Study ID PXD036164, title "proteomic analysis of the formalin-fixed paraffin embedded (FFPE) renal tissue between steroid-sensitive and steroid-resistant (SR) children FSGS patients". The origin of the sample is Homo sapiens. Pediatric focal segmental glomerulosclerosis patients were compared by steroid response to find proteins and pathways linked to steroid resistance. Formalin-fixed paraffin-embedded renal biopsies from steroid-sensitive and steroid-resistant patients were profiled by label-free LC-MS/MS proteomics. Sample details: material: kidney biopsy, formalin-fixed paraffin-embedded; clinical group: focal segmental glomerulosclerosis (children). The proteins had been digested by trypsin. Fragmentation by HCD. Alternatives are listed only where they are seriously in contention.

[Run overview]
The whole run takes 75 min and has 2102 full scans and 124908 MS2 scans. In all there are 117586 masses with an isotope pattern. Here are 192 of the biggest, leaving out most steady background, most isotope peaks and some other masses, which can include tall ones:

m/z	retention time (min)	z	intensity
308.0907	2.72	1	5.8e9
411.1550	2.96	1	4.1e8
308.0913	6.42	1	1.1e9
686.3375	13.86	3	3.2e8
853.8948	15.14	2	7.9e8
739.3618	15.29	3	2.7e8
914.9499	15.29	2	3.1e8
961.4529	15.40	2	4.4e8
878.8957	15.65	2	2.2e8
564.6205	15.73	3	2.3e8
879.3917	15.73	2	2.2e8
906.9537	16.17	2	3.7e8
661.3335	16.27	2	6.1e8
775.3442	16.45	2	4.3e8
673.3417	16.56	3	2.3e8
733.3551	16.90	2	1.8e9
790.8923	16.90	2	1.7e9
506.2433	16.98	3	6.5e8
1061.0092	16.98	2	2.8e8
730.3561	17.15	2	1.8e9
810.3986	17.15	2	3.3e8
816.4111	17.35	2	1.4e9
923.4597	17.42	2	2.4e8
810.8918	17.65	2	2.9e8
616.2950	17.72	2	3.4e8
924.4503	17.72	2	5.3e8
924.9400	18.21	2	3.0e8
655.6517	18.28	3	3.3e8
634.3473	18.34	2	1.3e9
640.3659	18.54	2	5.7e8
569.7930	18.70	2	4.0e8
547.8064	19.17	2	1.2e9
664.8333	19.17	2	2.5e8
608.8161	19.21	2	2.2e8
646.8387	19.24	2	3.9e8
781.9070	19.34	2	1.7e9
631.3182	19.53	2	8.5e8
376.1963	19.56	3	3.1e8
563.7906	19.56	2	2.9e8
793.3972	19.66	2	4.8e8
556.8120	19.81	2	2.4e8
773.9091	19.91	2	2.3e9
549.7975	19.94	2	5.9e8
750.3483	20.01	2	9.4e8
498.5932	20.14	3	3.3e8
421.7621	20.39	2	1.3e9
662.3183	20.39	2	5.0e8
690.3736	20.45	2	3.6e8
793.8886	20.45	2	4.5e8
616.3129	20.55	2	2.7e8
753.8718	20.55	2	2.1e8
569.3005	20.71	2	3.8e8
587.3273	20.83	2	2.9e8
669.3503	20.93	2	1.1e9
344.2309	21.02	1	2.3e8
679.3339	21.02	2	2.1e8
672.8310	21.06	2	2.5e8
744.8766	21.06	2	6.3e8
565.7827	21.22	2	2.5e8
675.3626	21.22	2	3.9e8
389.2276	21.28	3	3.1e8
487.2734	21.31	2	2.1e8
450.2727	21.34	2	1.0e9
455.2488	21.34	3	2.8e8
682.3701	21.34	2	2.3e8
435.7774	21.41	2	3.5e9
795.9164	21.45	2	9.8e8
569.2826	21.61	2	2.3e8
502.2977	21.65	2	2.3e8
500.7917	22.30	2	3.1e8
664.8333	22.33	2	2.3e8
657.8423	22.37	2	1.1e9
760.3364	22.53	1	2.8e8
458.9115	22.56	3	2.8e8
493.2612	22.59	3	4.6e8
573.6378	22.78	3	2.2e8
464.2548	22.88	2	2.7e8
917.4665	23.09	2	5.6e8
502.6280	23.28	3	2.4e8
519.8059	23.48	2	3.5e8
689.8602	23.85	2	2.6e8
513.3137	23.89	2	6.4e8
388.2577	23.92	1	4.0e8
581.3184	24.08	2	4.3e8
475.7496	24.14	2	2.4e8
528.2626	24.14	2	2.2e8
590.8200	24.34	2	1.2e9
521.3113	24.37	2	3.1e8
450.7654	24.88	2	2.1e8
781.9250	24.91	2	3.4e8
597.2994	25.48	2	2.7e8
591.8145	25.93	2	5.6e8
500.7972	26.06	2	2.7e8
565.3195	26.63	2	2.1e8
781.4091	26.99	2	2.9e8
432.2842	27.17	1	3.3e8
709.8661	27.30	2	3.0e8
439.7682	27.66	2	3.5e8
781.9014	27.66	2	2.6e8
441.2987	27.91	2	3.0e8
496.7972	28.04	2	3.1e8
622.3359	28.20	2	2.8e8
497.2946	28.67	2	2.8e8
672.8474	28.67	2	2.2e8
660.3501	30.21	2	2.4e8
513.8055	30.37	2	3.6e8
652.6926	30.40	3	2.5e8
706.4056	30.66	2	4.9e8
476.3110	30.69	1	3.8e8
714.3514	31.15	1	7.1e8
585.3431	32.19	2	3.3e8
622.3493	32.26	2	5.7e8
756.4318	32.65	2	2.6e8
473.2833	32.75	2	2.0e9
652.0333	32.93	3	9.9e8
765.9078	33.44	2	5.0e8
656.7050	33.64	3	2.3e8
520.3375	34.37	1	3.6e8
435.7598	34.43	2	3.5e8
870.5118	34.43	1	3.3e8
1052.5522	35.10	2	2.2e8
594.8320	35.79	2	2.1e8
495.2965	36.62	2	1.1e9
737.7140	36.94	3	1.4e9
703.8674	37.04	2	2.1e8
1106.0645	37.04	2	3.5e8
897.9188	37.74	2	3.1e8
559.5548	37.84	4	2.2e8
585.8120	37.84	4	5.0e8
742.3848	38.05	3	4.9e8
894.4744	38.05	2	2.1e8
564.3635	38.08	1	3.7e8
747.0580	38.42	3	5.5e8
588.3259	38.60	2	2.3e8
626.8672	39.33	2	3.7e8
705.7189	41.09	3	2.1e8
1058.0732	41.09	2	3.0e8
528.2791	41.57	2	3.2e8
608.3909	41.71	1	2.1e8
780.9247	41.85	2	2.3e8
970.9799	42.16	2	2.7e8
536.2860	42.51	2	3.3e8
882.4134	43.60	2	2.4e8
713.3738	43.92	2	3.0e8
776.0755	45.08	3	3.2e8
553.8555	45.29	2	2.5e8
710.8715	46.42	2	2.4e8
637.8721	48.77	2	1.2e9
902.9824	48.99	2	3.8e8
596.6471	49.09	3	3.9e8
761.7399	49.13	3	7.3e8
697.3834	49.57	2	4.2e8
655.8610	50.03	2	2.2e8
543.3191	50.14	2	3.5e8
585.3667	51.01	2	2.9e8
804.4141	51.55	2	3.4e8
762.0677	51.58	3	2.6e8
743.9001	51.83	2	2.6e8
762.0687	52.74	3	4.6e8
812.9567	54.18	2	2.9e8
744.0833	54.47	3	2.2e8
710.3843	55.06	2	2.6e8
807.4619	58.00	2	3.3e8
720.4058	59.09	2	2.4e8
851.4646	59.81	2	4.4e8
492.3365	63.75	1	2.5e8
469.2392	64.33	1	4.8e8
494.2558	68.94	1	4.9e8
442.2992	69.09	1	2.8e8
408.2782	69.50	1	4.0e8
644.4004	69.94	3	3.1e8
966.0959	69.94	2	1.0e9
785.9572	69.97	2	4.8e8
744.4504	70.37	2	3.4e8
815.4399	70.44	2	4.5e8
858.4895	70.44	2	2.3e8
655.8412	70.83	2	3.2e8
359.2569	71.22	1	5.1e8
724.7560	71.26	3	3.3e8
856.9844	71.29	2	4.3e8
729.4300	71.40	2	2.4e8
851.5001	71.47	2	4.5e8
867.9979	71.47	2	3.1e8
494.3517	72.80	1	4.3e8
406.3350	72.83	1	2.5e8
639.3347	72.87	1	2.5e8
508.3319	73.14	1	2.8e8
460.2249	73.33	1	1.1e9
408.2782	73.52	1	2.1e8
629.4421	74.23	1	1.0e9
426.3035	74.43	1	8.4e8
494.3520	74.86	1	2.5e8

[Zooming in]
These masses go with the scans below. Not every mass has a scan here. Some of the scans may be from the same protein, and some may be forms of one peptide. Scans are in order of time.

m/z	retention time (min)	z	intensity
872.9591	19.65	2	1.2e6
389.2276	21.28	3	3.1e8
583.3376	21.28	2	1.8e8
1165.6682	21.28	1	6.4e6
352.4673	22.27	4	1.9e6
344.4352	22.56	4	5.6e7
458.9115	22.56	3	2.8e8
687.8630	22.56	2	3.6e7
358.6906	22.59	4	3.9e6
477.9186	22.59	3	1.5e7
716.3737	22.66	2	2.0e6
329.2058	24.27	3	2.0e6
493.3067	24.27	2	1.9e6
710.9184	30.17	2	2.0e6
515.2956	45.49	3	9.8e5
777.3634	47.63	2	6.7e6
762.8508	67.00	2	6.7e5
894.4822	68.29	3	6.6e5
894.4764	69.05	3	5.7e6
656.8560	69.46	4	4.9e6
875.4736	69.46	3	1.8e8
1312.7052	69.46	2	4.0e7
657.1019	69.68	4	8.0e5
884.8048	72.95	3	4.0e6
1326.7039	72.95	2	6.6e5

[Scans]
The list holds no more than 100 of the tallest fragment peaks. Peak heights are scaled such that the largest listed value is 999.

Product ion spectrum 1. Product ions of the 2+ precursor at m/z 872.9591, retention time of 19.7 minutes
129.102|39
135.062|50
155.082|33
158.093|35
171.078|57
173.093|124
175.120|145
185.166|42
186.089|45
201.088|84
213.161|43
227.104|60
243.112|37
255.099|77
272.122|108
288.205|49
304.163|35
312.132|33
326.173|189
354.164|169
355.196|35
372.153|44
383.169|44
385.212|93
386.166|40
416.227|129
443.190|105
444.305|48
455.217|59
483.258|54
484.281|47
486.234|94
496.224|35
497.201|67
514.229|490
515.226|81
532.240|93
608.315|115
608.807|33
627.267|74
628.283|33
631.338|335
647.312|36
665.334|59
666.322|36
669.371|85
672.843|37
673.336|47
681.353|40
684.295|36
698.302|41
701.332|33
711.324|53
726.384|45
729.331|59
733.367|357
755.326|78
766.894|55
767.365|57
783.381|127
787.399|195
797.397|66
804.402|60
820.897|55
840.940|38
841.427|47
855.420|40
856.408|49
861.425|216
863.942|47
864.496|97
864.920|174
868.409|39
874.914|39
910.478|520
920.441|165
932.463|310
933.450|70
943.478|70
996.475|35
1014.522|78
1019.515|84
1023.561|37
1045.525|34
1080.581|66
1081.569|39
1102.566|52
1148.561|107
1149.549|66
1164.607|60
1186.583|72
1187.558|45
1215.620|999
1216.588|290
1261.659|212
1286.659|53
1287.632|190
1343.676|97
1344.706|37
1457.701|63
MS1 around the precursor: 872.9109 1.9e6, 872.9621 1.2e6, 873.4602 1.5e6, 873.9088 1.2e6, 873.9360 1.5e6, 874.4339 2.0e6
Best candidate: VLGDVIEVHGK(+27.99)HEER
Confidence in the match: very low, 35%
From: Alpha-crystallin B chain (CRYAB, P02511), if the peptide is right
Matched peaks: {"175.120": "y1", "304.163": "y2", "783.381": "y6", "920.441": "y7", "1019.515": "y8", "1148.561": "y9", "213.161": "b2", "385.212": "b4", "484.281": "b5", "158.093": "y1-NH3", "1343.676": "y11-NH3", "185.166": "a2"}

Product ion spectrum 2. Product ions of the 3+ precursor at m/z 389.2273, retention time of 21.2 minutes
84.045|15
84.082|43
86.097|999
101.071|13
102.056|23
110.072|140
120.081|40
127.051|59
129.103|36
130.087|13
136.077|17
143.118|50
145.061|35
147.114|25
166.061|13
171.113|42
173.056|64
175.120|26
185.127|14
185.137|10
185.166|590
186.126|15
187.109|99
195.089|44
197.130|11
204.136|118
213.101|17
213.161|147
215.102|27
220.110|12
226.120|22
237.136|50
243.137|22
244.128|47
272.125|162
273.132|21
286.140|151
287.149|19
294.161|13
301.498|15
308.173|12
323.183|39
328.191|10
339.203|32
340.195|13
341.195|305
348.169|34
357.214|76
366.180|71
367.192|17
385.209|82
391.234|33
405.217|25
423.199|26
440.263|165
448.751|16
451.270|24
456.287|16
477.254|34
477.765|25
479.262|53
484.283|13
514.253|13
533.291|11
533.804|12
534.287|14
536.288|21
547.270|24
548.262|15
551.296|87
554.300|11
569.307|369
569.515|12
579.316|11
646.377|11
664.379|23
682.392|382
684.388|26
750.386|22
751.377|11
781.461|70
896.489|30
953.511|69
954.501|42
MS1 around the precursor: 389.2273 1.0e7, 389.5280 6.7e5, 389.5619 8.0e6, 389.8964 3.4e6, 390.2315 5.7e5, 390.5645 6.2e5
Best candidate: VLGDVIEVHGK
Confidence in the match: high, 99%
From: Alpha-crystallin B chain (CRYAB, P02511)
Matched peaks: {"147.114": "y1", "204.136": "y2", "341.195": "y3", "440.263": "y4", "569.307": "y5", "682.392": "y6", "781.461": "y7", "391.234": "y7++", "896.489": "y8", "448.751": "y8++", "953.511": "y9", "477.254": "y9++", "533.804": "y10++", "213.161": "b2", "385.209": "b4", "484.283": "b5", "129.103": "y1-H2O", "130.087": "y1-NH3", "186.126": "y2-H2O", "187.109": "y2-NH3", "323.183": "y3-H2O", "551.296": "y5-H2O", "664.379": "y6-H2O", "185.166": "a2", "357.214": "a4", "456.287": "a5", "143.118": "internal LG-CO", "145.061": "internal GD-CO", "171.113": "internal LG", "173.056": "internal GD", "195.089": "internal HG", "215.102": "internal DV", "237.136": "internal VH", "243.137": "internal IE", "272.125": "internal GDV", "286.140": "internal LGD", "328.191": "internal DVI", "348.169": "internal EVH-H2O", "366.180": "internal EVH", "423.199": "internal EVHG", "479.262": "internal IEVH", "84.045": "immonium E-H2O", "84.082": "immonium K-NH3", "86.097": "immonium L/I", "102.056": "immonium E", "110.072": "immonium H"}

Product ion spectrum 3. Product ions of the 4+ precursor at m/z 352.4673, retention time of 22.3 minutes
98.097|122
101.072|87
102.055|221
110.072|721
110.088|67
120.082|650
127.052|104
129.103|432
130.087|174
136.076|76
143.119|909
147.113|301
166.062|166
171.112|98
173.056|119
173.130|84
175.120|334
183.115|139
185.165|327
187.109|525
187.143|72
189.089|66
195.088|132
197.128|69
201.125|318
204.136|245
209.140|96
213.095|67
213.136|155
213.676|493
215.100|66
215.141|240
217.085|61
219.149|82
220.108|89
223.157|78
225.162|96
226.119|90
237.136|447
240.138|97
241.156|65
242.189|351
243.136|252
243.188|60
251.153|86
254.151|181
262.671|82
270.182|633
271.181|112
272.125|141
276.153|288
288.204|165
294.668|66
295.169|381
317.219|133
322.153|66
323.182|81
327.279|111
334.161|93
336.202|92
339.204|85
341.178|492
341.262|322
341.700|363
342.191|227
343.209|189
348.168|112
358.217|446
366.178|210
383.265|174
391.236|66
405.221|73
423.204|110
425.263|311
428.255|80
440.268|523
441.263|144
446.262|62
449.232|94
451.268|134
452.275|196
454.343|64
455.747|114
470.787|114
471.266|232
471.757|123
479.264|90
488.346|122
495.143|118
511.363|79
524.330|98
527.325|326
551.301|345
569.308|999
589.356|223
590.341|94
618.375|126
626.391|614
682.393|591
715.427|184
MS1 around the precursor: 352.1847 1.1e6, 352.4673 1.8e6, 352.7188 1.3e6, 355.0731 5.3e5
Best candidate: not identified

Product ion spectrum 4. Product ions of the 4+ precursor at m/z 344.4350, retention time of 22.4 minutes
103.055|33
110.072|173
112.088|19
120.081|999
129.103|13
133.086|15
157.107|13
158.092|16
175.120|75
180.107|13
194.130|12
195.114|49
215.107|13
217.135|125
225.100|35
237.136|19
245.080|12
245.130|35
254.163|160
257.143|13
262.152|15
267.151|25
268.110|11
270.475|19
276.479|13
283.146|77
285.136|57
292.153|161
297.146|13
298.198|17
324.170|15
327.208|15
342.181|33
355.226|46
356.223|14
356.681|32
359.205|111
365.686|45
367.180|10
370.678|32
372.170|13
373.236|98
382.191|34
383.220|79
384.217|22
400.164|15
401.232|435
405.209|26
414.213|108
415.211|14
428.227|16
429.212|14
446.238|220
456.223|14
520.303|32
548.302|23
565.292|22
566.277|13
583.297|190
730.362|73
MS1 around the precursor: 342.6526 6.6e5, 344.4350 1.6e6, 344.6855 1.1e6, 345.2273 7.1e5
Best candidate: RPFFPFHSPSR
Confidence in the match: high, 99%
From: Alpha-crystallin B chain (CRYAB, P02511)
Matched peaks: {"175.120": "y1", "262.152": "y2", "359.205": "y3", "180.107": "y3++", "446.238": "y4", "583.297": "y5", "292.153": "y5++", "730.362": "y6", "365.686": "y6++", "414.213": "y7++", "276.479": "y7+++", "254.163": "b2", "401.232": "b3", "548.302": "b4", "157.107": "y1-H2O", "158.092": "y1-NH3", "342.181": "y3-NH3", "428.227": "y4-H2O", "429.212": "y4-NH3", "215.107": "y4-NH3++", "565.292": "y5-H2O", "283.146": "y5-H2O++", "356.681": "y6-H2O++", "405.209": "y7-H2O++", "237.136": "b2-NH3", "383.220": "b3-H2O", "373.236": "a3", "520.303": "a4", "217.135": "internal PF-CO", "225.100": "internal HS", "245.130": "internal PF", "257.143": "internal FH-CO", "285.136": "internal FH", "372.170": "internal FHS", "382.191": "internal PFH", "566.277": "internal PFHSP", "110.072": "immonium H", "112.088": "immonium R-NH3", "120.081": "immonium F"}

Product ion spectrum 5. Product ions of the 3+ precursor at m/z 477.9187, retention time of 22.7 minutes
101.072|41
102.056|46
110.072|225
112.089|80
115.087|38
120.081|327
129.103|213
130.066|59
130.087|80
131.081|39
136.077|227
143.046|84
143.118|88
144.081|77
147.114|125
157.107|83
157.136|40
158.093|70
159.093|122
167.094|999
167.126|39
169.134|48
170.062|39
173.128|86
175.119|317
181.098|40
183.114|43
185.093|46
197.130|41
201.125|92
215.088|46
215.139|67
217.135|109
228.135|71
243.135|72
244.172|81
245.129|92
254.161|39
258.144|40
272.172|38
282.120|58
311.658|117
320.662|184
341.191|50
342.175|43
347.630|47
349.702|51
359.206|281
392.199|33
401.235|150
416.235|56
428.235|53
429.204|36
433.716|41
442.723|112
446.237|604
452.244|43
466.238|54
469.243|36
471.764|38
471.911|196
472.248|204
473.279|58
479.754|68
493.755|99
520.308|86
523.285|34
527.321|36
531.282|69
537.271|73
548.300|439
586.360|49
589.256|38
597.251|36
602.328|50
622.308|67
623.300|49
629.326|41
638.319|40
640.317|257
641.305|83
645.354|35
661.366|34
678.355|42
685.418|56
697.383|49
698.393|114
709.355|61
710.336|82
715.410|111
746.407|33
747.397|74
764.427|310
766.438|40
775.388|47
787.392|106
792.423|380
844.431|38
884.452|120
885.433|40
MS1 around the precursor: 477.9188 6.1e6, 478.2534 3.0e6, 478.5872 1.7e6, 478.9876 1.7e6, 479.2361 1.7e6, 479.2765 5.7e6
Compared with scan 4, the neutral mass is about 57.02 Da heavier. The peaks in common include scan 4's b2, b3, b4, y1, y3 and y4. Moved by the same mass, divided by the ion's charge: scan 4's y5 to 640.317, y5++ to 320.662, y6 to 787.392, y7++ to 442.723.
Best candidate: RPFFPFH(+57.02)SPSR
Confidence in the match: fairly high, 90%
From: Alpha-crystallin B chain (CRYAB, P02511)
Matched peaks: {"175.119": "y1", "359.206": "y3", "446.237": "y4", "640.317": "y5", "320.662": "y5++", "787.392": "y6", "442.723": "y7++", "638.319": "y10++", "254.161": "b2", "401.235": "b3", "548.300": "b4", "645.354": "b5", "792.423": "b6", "493.755": "b7++", "537.271": "b8++", "158.093": "y1-NH3", "245.129": "y2-NH3", "341.191": "y3-H2O", "342.175": "y3-NH3", "622.308": "y5-H2O", "311.658": "y5-H2O++", "433.716": "y7-H2O++", "775.388": "b6-NH3", "520.308": "a4", "764.427": "a6", "471.911": "precursor-H2O+++", "185.093": "internal SP", "282.120": "internal H(+57.02)S", "392.199": "internal PFF", "623.300": "internal PFH(+57.02)SP", "110.072": "immonium H", "112.089": "immonium R-NH3", "120.081": "immonium F", "472.248": "precursor-H2O+++ M+1"}

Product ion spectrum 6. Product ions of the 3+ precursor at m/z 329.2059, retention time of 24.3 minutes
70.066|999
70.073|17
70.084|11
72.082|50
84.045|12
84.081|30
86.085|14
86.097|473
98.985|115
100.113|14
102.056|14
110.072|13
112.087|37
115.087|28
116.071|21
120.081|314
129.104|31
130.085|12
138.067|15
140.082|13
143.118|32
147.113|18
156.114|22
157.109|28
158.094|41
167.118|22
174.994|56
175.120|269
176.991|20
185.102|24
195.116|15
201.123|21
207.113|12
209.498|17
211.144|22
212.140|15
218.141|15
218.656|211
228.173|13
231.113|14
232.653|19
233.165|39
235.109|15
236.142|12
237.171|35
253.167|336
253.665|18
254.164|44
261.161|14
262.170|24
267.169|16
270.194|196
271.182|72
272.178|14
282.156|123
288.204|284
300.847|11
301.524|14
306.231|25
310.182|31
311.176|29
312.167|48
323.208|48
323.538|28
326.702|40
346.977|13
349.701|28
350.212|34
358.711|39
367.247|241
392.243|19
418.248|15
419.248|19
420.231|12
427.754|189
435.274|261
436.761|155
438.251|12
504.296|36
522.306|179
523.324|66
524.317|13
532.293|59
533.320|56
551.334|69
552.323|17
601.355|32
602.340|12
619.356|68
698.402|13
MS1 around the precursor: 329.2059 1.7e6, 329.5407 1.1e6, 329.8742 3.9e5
Best candidate: LRPPSFLR
Confidence in the match: high, 99%
From: Alpha-crystallin B chain (CRYAB, P02511)
Matched peaks: {"175.120": "y1", "288.204": "y2", "435.274": "y3", "218.141": "y3++", "522.306": "y4", "619.356": "y5", "310.182": "y5++", "358.711": "y6++", "436.761": "y7++", "270.194": "b2", "367.247": "b3", "232.653": "b4++", "551.334": "b5", "698.402": "b6", "349.701": "b6++", "157.109": "y1-H2O", "158.094": "y1-NH3", "418.248": "y3-NH3", "504.296": "y4-H2O", "601.355": "y5-H2O", "427.754": "y7-H2O++", "253.167": "b2-NH3", "533.320": "b5-H2O", "167.118": "internal PP-CO", "195.116": "internal PP", "207.113": "internal SF-CO", "233.165": "internal FL-CO", "235.109": "internal SF", "254.164": "internal RP", "261.161": "internal FL", "438.251": "internal RPPS", "70.066": "immonium P", "86.097": "immonium L/I", "112.087": "immonium R-NH3", "120.081": "immonium F"}

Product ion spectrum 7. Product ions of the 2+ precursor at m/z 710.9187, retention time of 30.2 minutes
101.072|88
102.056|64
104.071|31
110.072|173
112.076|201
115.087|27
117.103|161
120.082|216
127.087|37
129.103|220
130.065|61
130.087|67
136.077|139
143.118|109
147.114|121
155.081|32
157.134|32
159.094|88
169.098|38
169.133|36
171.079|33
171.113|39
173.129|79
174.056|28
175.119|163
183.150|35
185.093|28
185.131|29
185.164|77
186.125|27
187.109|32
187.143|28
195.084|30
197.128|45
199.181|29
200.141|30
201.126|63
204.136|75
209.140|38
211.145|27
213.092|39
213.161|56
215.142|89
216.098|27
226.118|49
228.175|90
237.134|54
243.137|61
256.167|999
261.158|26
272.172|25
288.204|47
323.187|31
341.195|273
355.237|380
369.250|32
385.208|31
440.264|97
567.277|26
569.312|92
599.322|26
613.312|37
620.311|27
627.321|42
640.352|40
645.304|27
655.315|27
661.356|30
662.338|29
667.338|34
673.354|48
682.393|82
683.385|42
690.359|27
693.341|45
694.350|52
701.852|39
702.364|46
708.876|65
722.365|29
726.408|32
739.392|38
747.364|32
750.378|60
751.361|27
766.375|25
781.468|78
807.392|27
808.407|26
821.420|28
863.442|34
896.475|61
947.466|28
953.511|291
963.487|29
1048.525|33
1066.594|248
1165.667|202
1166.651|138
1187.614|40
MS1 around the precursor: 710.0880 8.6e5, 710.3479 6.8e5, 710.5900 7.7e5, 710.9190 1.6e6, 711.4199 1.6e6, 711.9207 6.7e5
Compared with scan 2, this peptide measures about 255.16 Da heavier. Shared peaks include that scan's y1, y2, y3, y4, y5, y6, y7 and y9.
Best candidate: VK(+27.99)VLGDVIEVHGK
Confidence in the match: medium, 70%
Alternative assignments: (+27.99)-VKVLGDVIEVHGK (very low, 15%)
From: Alpha-crystallin B chain (CRYAB, P02511)
Matched peaks under the best match: {"147.114": "y1", "204.136": "y2", "341.195": "y3", "440.264": "y4", "569.312": "y5", "682.393": "y6", "781.468": "y7", "953.511": "y9", "1066.594": "y10", "1165.667": "y11", "256.167": "b2", "355.237": "b3", "129.103": "y1-H2O", "130.087": "y1-NH3", "186.125": "y2-H2O", "187.109": "y2-NH3", "323.187": "y3-H2O", "228.175": "a2", "143.118": "internal LG-CO", "171.113": "internal LG", "209.140": "internal VH-CO", "213.161": "internal VL", "215.142": "internal IE-CO", "237.134": "internal VH", "243.137": "internal IE", "369.250": "internal K(+27.99)VL", "385.208": "internal VLGD", "102.056": "immonium E", "110.072": "immonium H"}

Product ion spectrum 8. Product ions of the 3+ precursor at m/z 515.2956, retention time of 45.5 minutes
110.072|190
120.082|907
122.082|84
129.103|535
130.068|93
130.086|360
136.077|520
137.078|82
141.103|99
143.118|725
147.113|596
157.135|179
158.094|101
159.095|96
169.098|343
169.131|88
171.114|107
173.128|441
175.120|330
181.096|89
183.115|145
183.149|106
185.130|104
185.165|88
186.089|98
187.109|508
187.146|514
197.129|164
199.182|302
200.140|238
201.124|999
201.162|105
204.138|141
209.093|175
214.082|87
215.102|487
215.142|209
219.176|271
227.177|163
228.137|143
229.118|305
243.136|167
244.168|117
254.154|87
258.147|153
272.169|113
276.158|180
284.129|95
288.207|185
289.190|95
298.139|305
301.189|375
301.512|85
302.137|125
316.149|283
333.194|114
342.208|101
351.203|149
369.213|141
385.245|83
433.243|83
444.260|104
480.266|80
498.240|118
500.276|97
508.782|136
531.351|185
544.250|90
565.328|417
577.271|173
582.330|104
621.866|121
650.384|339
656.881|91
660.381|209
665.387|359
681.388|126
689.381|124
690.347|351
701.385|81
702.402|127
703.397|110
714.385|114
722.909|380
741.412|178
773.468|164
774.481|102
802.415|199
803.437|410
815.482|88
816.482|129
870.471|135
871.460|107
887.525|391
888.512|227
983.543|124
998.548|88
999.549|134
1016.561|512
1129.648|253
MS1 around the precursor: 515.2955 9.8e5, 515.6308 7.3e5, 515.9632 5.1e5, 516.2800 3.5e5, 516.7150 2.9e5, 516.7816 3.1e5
Best candidate: VDSLLENLEK(+14.02)IEK
Confidence in the match: fairly high, 85%
From: Heterogeneous nuclear ribonucleoproteins C1/C2 (HNRNPC, P07910) (or a close relative)
Matched peaks: {"147.113": "y1", "276.158": "y2", "531.351": "y4", "660.381": "y5", "773.468": "y6", "887.525": "y7", "444.260": "y7++", "1016.561": "y8", "508.782": "y8++", "1129.648": "y9", "565.328": "y9++", "621.866": "y10++", "665.387": "y11++", "722.909": "y12++", "215.102": "b2", "302.137": "b3", "129.103": "y1-H2O", "130.086": "y1-NH3", "258.147": "y2-H2O", "130.068": "y2-NH3++", "998.548": "y8-H2O", "999.549": "y8-NH3", "500.276": "y8-NH3++", "656.881": "y11-NH3++", "714.385": "y12-NH3++", "284.129": "b3-H2O", "187.109": "a2", "298.139": "internal DSL-H2O", "316.149": "internal DSL", "385.245": "internal LEK(+14.02)"}

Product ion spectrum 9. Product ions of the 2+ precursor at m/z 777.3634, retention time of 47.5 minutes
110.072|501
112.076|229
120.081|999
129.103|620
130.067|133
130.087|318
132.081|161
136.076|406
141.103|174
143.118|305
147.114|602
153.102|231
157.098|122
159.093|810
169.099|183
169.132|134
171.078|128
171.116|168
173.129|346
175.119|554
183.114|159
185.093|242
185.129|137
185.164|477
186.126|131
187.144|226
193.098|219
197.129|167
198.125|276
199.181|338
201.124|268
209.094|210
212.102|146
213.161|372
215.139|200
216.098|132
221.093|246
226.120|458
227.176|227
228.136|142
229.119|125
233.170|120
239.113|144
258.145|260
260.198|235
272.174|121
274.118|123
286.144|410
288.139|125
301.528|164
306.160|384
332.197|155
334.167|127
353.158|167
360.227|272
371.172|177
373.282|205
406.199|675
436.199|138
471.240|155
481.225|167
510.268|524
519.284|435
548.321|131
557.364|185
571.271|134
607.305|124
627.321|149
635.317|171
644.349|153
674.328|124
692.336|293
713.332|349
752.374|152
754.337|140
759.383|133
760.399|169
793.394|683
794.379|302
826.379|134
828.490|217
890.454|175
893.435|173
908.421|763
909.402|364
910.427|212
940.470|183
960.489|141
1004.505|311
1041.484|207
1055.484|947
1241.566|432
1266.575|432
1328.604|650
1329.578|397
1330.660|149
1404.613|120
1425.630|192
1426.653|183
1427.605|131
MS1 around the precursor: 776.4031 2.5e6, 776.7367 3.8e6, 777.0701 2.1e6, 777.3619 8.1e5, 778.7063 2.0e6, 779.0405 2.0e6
Best candidate: (+57.02)-APSWFDTGLSEMR
Confidence in the match: medium, 80%
From: Alpha-crystallin B chain (CRYAB, P02511), if the peptide is right
Matched peaks: {"175.119": "y1", "306.160": "y2", "635.317": "y5", "692.336": "y6", "793.394": "y7", "908.421": "y8", "1055.484": "y9", "1241.566": "y10", "1328.604": "y11", "1425.630": "y12", "713.332": "y12++", "226.120": "b2", "674.328": "y6-H2O", "481.225": "b4-H2O", "198.125": "a2", "258.145": "internal GLS", "371.172": "internal PSW", "120.081": "immonium F", "159.093": "immonium W"}

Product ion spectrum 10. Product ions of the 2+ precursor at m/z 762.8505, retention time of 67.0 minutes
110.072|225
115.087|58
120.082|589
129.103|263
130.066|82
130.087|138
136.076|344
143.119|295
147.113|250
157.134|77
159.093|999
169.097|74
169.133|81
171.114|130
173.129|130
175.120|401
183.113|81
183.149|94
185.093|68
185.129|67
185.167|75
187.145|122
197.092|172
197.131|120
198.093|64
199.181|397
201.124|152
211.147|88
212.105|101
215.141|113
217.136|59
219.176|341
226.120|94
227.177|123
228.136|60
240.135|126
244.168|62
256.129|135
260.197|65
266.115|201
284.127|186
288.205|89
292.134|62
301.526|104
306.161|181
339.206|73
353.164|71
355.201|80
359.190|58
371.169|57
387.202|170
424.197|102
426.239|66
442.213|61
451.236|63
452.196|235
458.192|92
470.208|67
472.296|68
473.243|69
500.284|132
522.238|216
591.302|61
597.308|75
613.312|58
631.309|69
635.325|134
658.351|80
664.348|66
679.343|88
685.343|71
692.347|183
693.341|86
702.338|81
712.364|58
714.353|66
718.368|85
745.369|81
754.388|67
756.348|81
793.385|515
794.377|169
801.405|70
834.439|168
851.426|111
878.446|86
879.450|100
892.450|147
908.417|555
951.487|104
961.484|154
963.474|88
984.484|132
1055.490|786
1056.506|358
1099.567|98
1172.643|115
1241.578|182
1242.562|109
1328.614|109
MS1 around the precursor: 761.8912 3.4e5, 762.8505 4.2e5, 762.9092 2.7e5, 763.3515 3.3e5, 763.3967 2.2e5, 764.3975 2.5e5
Best candidate: (+27.99)-APSWFDTGLSEMR
Confidence in the match: fairly high, 85%
From: Alpha-crystallin B chain (CRYAB, P02511)
Matched peaks: {"175.120": "y1", "306.161": "y2", "522.238": "y4", "635.325": "y5", "692.347": "y6", "793.385": "y7", "908.417": "y8", "1055.490": "y9", "1241.578": "y10", "1328.614": "y11", "197.092": "b2", "284.127": "b3", "470.208": "b4", "266.115": "b3-H2O", "452.196": "b4-H2O", "169.097": "a2", "256.129": "a3", "442.213": "a4", "120.082": "immonium F", "159.093": "immonium W"}

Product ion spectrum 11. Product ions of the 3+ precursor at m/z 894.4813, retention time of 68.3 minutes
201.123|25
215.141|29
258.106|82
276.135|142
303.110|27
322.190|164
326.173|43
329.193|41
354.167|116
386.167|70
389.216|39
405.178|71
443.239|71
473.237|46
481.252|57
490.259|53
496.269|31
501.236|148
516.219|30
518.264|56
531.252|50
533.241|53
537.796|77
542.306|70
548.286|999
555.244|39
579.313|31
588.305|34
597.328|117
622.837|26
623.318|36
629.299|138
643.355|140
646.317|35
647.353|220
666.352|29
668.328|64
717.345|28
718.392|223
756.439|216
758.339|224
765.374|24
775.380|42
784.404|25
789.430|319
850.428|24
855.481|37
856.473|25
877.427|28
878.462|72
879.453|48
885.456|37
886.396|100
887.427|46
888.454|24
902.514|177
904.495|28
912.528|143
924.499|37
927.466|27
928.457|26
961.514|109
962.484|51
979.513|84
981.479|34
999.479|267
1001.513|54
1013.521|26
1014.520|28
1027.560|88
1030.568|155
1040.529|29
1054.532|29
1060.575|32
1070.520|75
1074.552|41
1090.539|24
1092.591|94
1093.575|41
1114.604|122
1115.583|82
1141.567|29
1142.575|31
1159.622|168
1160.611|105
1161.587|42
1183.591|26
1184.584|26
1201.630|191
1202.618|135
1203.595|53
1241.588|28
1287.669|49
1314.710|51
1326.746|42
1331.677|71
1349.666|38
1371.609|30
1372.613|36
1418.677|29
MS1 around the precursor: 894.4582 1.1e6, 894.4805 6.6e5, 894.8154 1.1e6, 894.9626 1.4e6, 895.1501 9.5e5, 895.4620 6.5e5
Best candidate: IPADVD(+57.02)PLTITSSLSSDGVLTVNGPR
Confidence in the match: low, 50%
Alternative assignments: (+57.02)-IPADVDPLTITSSLSSDGVLTVNGPR (very low, 35%)
From: Alpha-crystallin B chain (CRYAB, P02511)
Matched peaks under the best match: {"329.193": "y3", "443.239": "y4", "542.306": "y5", "643.355": "y6", "756.439": "y7", "912.528": "y9", "1027.560": "y10", "1114.604": "y11", "1201.630": "y12", "1314.710": "y13", "1093.575": "y21++", "496.269": "b5", "668.328": "b6", "765.374": "b7", "878.462": "b8", "979.513": "b9", "1092.591": "b10", "1183.591": "y12-H2O", "1184.584": "y12-NH3", "961.514": "b9-H2O", "888.454": "precursor-H2O+++", "555.244": "internal PADVD(+57.02)"}

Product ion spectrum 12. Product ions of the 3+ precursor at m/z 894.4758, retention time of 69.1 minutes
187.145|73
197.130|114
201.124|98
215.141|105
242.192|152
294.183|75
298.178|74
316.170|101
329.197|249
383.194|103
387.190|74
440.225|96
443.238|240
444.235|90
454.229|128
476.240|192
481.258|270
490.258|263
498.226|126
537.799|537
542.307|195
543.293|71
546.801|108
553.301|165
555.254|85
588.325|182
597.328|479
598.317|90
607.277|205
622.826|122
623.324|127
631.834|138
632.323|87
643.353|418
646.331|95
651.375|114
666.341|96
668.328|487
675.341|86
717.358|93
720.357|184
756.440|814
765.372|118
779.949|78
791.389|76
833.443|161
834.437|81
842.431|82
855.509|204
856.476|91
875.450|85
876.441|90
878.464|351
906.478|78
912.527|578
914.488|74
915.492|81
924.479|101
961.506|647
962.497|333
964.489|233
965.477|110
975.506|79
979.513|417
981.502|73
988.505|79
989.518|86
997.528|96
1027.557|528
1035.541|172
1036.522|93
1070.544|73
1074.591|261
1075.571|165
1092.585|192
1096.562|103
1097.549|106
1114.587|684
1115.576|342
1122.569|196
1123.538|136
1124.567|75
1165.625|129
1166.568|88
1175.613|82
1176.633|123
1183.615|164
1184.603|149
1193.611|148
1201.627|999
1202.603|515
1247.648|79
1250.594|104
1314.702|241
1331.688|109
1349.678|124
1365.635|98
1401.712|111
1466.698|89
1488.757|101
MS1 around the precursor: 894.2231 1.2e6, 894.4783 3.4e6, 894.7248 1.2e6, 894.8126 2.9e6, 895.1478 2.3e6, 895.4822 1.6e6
Best candidate: (+57.02)-IPADVDPLTITSSLSSDGVLTVNGPR
Confidence in the match: low, 60%
Alternative assignments: IPAD(+57.02)VDPLTITSSLSSDGVLTVNGPR (very low, 15%)
From: Alpha-crystallin B chain (CRYAB, P02511), if the peptide is right
Matched peaks under the best match: {"329.197": "y3", "443.238": "y4", "542.307": "y5", "643.353": "y6", "756.440": "y7", "855.509": "y8", "912.527": "y9", "1027.557": "y10", "1114.587": "y11", "1201.627": "y12", "1314.702": "y13", "1488.757": "y15", "454.229": "b4", "553.301": "b5", "668.328": "b6", "765.372": "b7", "878.464": "b8", "979.513": "b9", "1092.585": "b10", "1097.549": "y11-NH3", "1183.615": "y12-H2O", "1184.603": "y12-NH3", "1247.648": "y25-NH3++", "961.506": "b9-H2O", "1074.591": "b10-H2O", "187.145": "internal LT-CO", "197.130": "internal LT-H2O", "201.124": "internal SL", "215.141": "internal LT", "383.194": "internal PADV"}

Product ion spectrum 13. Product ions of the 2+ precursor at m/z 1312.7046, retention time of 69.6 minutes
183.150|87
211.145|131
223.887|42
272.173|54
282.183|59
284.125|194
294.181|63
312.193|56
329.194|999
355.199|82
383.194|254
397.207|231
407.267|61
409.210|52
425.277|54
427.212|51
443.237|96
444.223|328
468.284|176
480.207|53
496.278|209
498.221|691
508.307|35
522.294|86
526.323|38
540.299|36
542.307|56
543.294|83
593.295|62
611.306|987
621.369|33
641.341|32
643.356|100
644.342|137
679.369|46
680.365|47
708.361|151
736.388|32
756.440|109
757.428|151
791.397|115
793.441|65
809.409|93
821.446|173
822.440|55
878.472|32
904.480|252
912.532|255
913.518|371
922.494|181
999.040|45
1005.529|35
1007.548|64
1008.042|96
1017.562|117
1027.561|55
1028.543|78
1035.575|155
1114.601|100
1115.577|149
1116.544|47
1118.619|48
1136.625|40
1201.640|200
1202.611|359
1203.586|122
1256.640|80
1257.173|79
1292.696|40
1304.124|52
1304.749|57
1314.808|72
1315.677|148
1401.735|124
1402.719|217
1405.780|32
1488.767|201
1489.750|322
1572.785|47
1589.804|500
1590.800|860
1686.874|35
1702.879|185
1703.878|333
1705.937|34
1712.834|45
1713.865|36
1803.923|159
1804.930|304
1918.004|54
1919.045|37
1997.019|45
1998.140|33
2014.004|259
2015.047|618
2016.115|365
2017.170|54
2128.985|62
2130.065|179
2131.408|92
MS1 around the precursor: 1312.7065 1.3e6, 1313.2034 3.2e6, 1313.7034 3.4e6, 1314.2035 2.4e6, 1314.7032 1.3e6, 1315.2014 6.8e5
Best candidate: IPADVDPLTITSSLSSDGVLTVNGPR
Confidence in the match: high, 98%
From: Alpha-crystallin B chain (CRYAB, P02511)
Matched peaks: {"272.173": "y2", "329.194": "y3", "443.237": "y4", "542.307": "y5", "643.356": "y6", "756.440": "y7", "912.532": "y9", "1027.561": "y10", "1114.601": "y11", "1401.735": "y14", "1488.767": "y15", "1589.804": "y16", "1007.548": "y20++", "211.145": "b2", "282.183": "b3", "397.207": "b4", "496.278": "b5", "611.306": "b6", "708.361": "b7", "821.446": "b8", "922.494": "b9", "1035.575": "b10", "1136.625": "b11", "1572.785": "y16-NH3", "999.040": "y20-NH3++", "593.295": "b6-H2O", "904.480": "b9-H2O", "1017.562": "b10-H2O", "1118.619": "b11-H2O", "1405.780": "b14-H2O", "183.150": "a2", "468.284": "a5", "680.365": "a7", "284.125": "internal PAD", "294.181": "internal PLT-H2O", "312.193": "internal PLT", "383.194": "internal PADV", "425.277": "internal PLTI", "498.221": "internal PADVD", "526.323": "internal PLTIT", "1008.042": "y20++ M+1", "1590.800": "y16 M+1"}

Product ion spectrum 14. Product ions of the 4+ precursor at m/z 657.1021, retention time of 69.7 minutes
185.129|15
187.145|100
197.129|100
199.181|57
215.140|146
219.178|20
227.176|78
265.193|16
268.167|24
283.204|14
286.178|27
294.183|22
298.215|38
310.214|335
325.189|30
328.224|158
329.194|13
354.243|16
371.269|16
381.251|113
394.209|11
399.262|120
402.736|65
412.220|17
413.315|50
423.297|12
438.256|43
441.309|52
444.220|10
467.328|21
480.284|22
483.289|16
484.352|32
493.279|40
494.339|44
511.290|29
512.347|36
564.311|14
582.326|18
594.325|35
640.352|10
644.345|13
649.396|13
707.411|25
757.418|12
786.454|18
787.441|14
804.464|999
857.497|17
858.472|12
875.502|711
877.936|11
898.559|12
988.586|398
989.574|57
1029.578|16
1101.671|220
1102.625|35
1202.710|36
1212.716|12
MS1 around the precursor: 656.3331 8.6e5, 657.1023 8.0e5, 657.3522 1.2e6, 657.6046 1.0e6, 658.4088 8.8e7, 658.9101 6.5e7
Best candidate: no reliable match

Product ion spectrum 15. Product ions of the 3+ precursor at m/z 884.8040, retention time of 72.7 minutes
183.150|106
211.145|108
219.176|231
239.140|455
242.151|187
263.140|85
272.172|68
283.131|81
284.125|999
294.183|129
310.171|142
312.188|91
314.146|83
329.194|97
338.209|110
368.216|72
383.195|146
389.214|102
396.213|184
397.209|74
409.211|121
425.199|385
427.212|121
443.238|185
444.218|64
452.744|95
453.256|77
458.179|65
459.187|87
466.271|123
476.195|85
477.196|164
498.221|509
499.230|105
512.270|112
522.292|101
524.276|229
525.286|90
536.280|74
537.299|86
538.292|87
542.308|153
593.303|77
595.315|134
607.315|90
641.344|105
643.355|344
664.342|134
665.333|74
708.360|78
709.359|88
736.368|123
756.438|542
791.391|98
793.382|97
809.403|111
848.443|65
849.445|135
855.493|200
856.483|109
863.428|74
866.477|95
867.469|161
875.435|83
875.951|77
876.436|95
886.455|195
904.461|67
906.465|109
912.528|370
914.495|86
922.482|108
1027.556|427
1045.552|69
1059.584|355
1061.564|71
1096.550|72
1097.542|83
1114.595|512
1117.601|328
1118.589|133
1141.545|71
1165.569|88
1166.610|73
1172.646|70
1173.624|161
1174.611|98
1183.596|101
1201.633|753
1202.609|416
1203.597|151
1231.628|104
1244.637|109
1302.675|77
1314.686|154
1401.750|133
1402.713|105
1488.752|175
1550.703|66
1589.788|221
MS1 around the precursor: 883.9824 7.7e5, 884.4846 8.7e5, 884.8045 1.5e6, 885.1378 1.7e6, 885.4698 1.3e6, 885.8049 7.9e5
Against scan 13, this peptide measures about 28.00 Da heavier. Shared peaks include that scan's y6, y7, y9, y10, y11, y14, y15 and y16. Shifted by that mass: that scan's b2 to 239.140, b3 to 310.171, b4 to 425.199, b5 to 524.276, b8 to 849.445.
Best candidate: (+27.99)-IPADVDPLTITSSLSSDGVLTVNGPR
Confidence in the match: fairly high, 85%
From: Alpha-crystallin B chain (CRYAB, P02511)
Matched peaks: {"272.172": "y2", "329.194": "y3", "443.238": "y4", "542.308": "y5", "643.355": "y6", "756.438": "y7", "855.493": "y8", "912.528": "y9", "1027.556": "y10", "1114.595": "y11", "1201.633": "y12", "1314.686": "y13", "1401.750": "y14", "1488.752": "y15", "1589.788": "y16", "239.140": "b2", "310.171": "b3", "425.199": "b4", "524.276": "b5", "849.445": "b8", "525.286": "y5-NH3", "263.140": "y5-NH3++", "1097.542": "y11-NH3", "1183.596": "y12-H2O", "736.368": "y15-NH3++", "1045.552": "b10-H2O", "211.145": "a2", "397.209": "a4", "284.125": "internal PAD", "383.195": "internal PADV", "498.221": "internal PADVD"}

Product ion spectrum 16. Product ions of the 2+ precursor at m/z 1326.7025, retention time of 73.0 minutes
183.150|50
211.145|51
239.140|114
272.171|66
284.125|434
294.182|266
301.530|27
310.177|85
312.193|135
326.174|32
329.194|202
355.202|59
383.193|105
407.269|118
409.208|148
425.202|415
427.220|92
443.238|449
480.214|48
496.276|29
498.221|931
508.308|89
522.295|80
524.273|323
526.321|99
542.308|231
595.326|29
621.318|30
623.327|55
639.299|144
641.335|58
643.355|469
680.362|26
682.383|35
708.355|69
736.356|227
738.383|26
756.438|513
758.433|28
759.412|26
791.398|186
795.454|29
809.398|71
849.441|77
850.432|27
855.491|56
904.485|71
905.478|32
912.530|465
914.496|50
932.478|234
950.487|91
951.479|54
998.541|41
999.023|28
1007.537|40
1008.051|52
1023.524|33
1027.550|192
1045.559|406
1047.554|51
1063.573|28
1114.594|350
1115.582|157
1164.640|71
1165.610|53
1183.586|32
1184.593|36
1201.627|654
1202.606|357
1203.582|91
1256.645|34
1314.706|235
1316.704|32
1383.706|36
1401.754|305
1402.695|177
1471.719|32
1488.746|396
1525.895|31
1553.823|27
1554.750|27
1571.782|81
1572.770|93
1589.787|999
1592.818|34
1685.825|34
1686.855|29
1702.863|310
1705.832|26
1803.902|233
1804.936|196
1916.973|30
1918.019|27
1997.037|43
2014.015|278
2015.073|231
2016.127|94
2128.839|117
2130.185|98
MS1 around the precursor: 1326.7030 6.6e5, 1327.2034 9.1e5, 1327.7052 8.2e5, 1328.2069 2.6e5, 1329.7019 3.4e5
Same neutral mass as scan 15, in a different charge state and at about the same time. Shared peaks include that scan's y7, y9, y10, y11, y12, y13, y14 and y15.
Best candidate: (+27.99)-IPADVDPLTITSSLSSDGVLTVNGPR
Confidence in the match: fairly high, 90%
From: Alpha-crystallin B chain (CRYAB, P02511)
Matched peaks: {"272.171": "y2", "329.194": "y3", "443.238": "y4", "542.308": "y5", "643.355": "y6", "756.438": "y7", "912.530": "y9", "1027.550": "y10", "1114.594": "y11", "1201.627": "y12", "1314.706": "y13", "1401.754": "y14", "1488.746": "y15", "1007.537": "y20++", "239.140": "b2", "310.177": "b3", "425.202": "b4", "524.273": "b5", "639.299": "b6", "736.356": "b7", "849.441": "b8", "950.487": "b9", "1063.573": "b10", "1184.593": "y12-NH3", "1383.706": "y14-H2O", "1471.719": "y15-NH3", "1571.782": "y16-H2O", "1572.770": "y16-NH3", "1997.037": "y20-NH3", "998.541": "y20-H2O++", "999.023": "y20-NH3++", "932.478": "b9-H2O", "1045.559": "b10-H2O", "211.145": "a2", "496.276": "a5", "708.355": "a7", "284.125": "internal PAD", "294.182": "internal PLT-H2O", "312.193": "internal PLT", "326.174": "internal DPL", "383.193": "internal PADV", "427.220": "internal DPLT", "498.221": "internal PADVD", "526.321": "internal PLTIT"}

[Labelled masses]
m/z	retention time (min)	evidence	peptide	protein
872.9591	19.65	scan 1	VLGDVIEVHGK(+27.99)HEER (only a guess)	CRYAB, if the peptide is right
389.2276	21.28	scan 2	VLGDVIEVHGK	CRYAB
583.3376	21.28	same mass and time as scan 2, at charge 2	VLGDVIEVHGK	CRYAB
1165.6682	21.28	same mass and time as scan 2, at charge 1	VLGDVIEVHGK	CRYAB
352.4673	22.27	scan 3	not assigned	-
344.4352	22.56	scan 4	RPFFPFHSPSR	CRYAB
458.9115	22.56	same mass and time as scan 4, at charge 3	RPFFPFHSPSR	CRYAB
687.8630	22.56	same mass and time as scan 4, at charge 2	RPFFPFHSPSR	CRYAB
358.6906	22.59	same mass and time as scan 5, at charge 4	RPFFPFH(+57.02)SPSR	CRYAB
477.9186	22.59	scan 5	RPFFPFH(+57.02)SPSR	CRYAB
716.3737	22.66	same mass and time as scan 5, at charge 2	RPFFPFH(+57.02)SPSR	CRYAB
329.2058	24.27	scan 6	LRPPSFLR	CRYAB
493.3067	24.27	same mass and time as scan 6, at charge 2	LRPPSFLR	CRYAB
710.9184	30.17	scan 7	VK(+27.99)VLGDVIEVHGK (site uncertain)	CRYAB
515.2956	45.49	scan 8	VDSLLENLEK(+14.02)IEK	HNRNPC (or a close relative)
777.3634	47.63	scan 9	(+57.02)-APSWFDTGLSEMR (uncertain)	CRYAB, if the peptide is right
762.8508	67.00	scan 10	(+27.99)-APSWFDTGLSEMR	CRYAB
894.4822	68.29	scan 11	IPADVD(+57.02)PLTITSSLSSDGVLTVNGPR (site uncertain)	CRYAB
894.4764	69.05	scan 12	(+57.02)-IPADVDPLTITSSLSSDGVLTVNGPR (uncertain)	CRYAB, if the peptide is right
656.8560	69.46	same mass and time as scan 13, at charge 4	IPADVDPLTITSSLSSDGVLTVNGPR	CRYAB
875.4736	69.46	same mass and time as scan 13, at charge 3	IPADVDPLTITSSLSSDGVLTVNGPR	CRYAB
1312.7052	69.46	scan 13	IPADVDPLTITSSLSSDGVLTVNGPR	CRYAB
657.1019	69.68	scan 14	not assigned	-
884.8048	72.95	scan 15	(+27.99)-IPADVDPLTITSSLSSDGVLTVNGPR	CRYAB
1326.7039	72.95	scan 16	(+27.99)-IPADVDPLTITSSLSSDGVLTVNGPR	CRYAB

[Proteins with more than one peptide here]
- Scans 2, 4, 5, 6, 7, 10, 11, 13, 15 and 16: 6 peptides of Alpha-crystallin B chain (CRYAB, P02511). These scans cover residues 12-22, 49-69, 91-103 and 124-149 of its 175 residues. Scans 1, 9 and 12 may belong here too.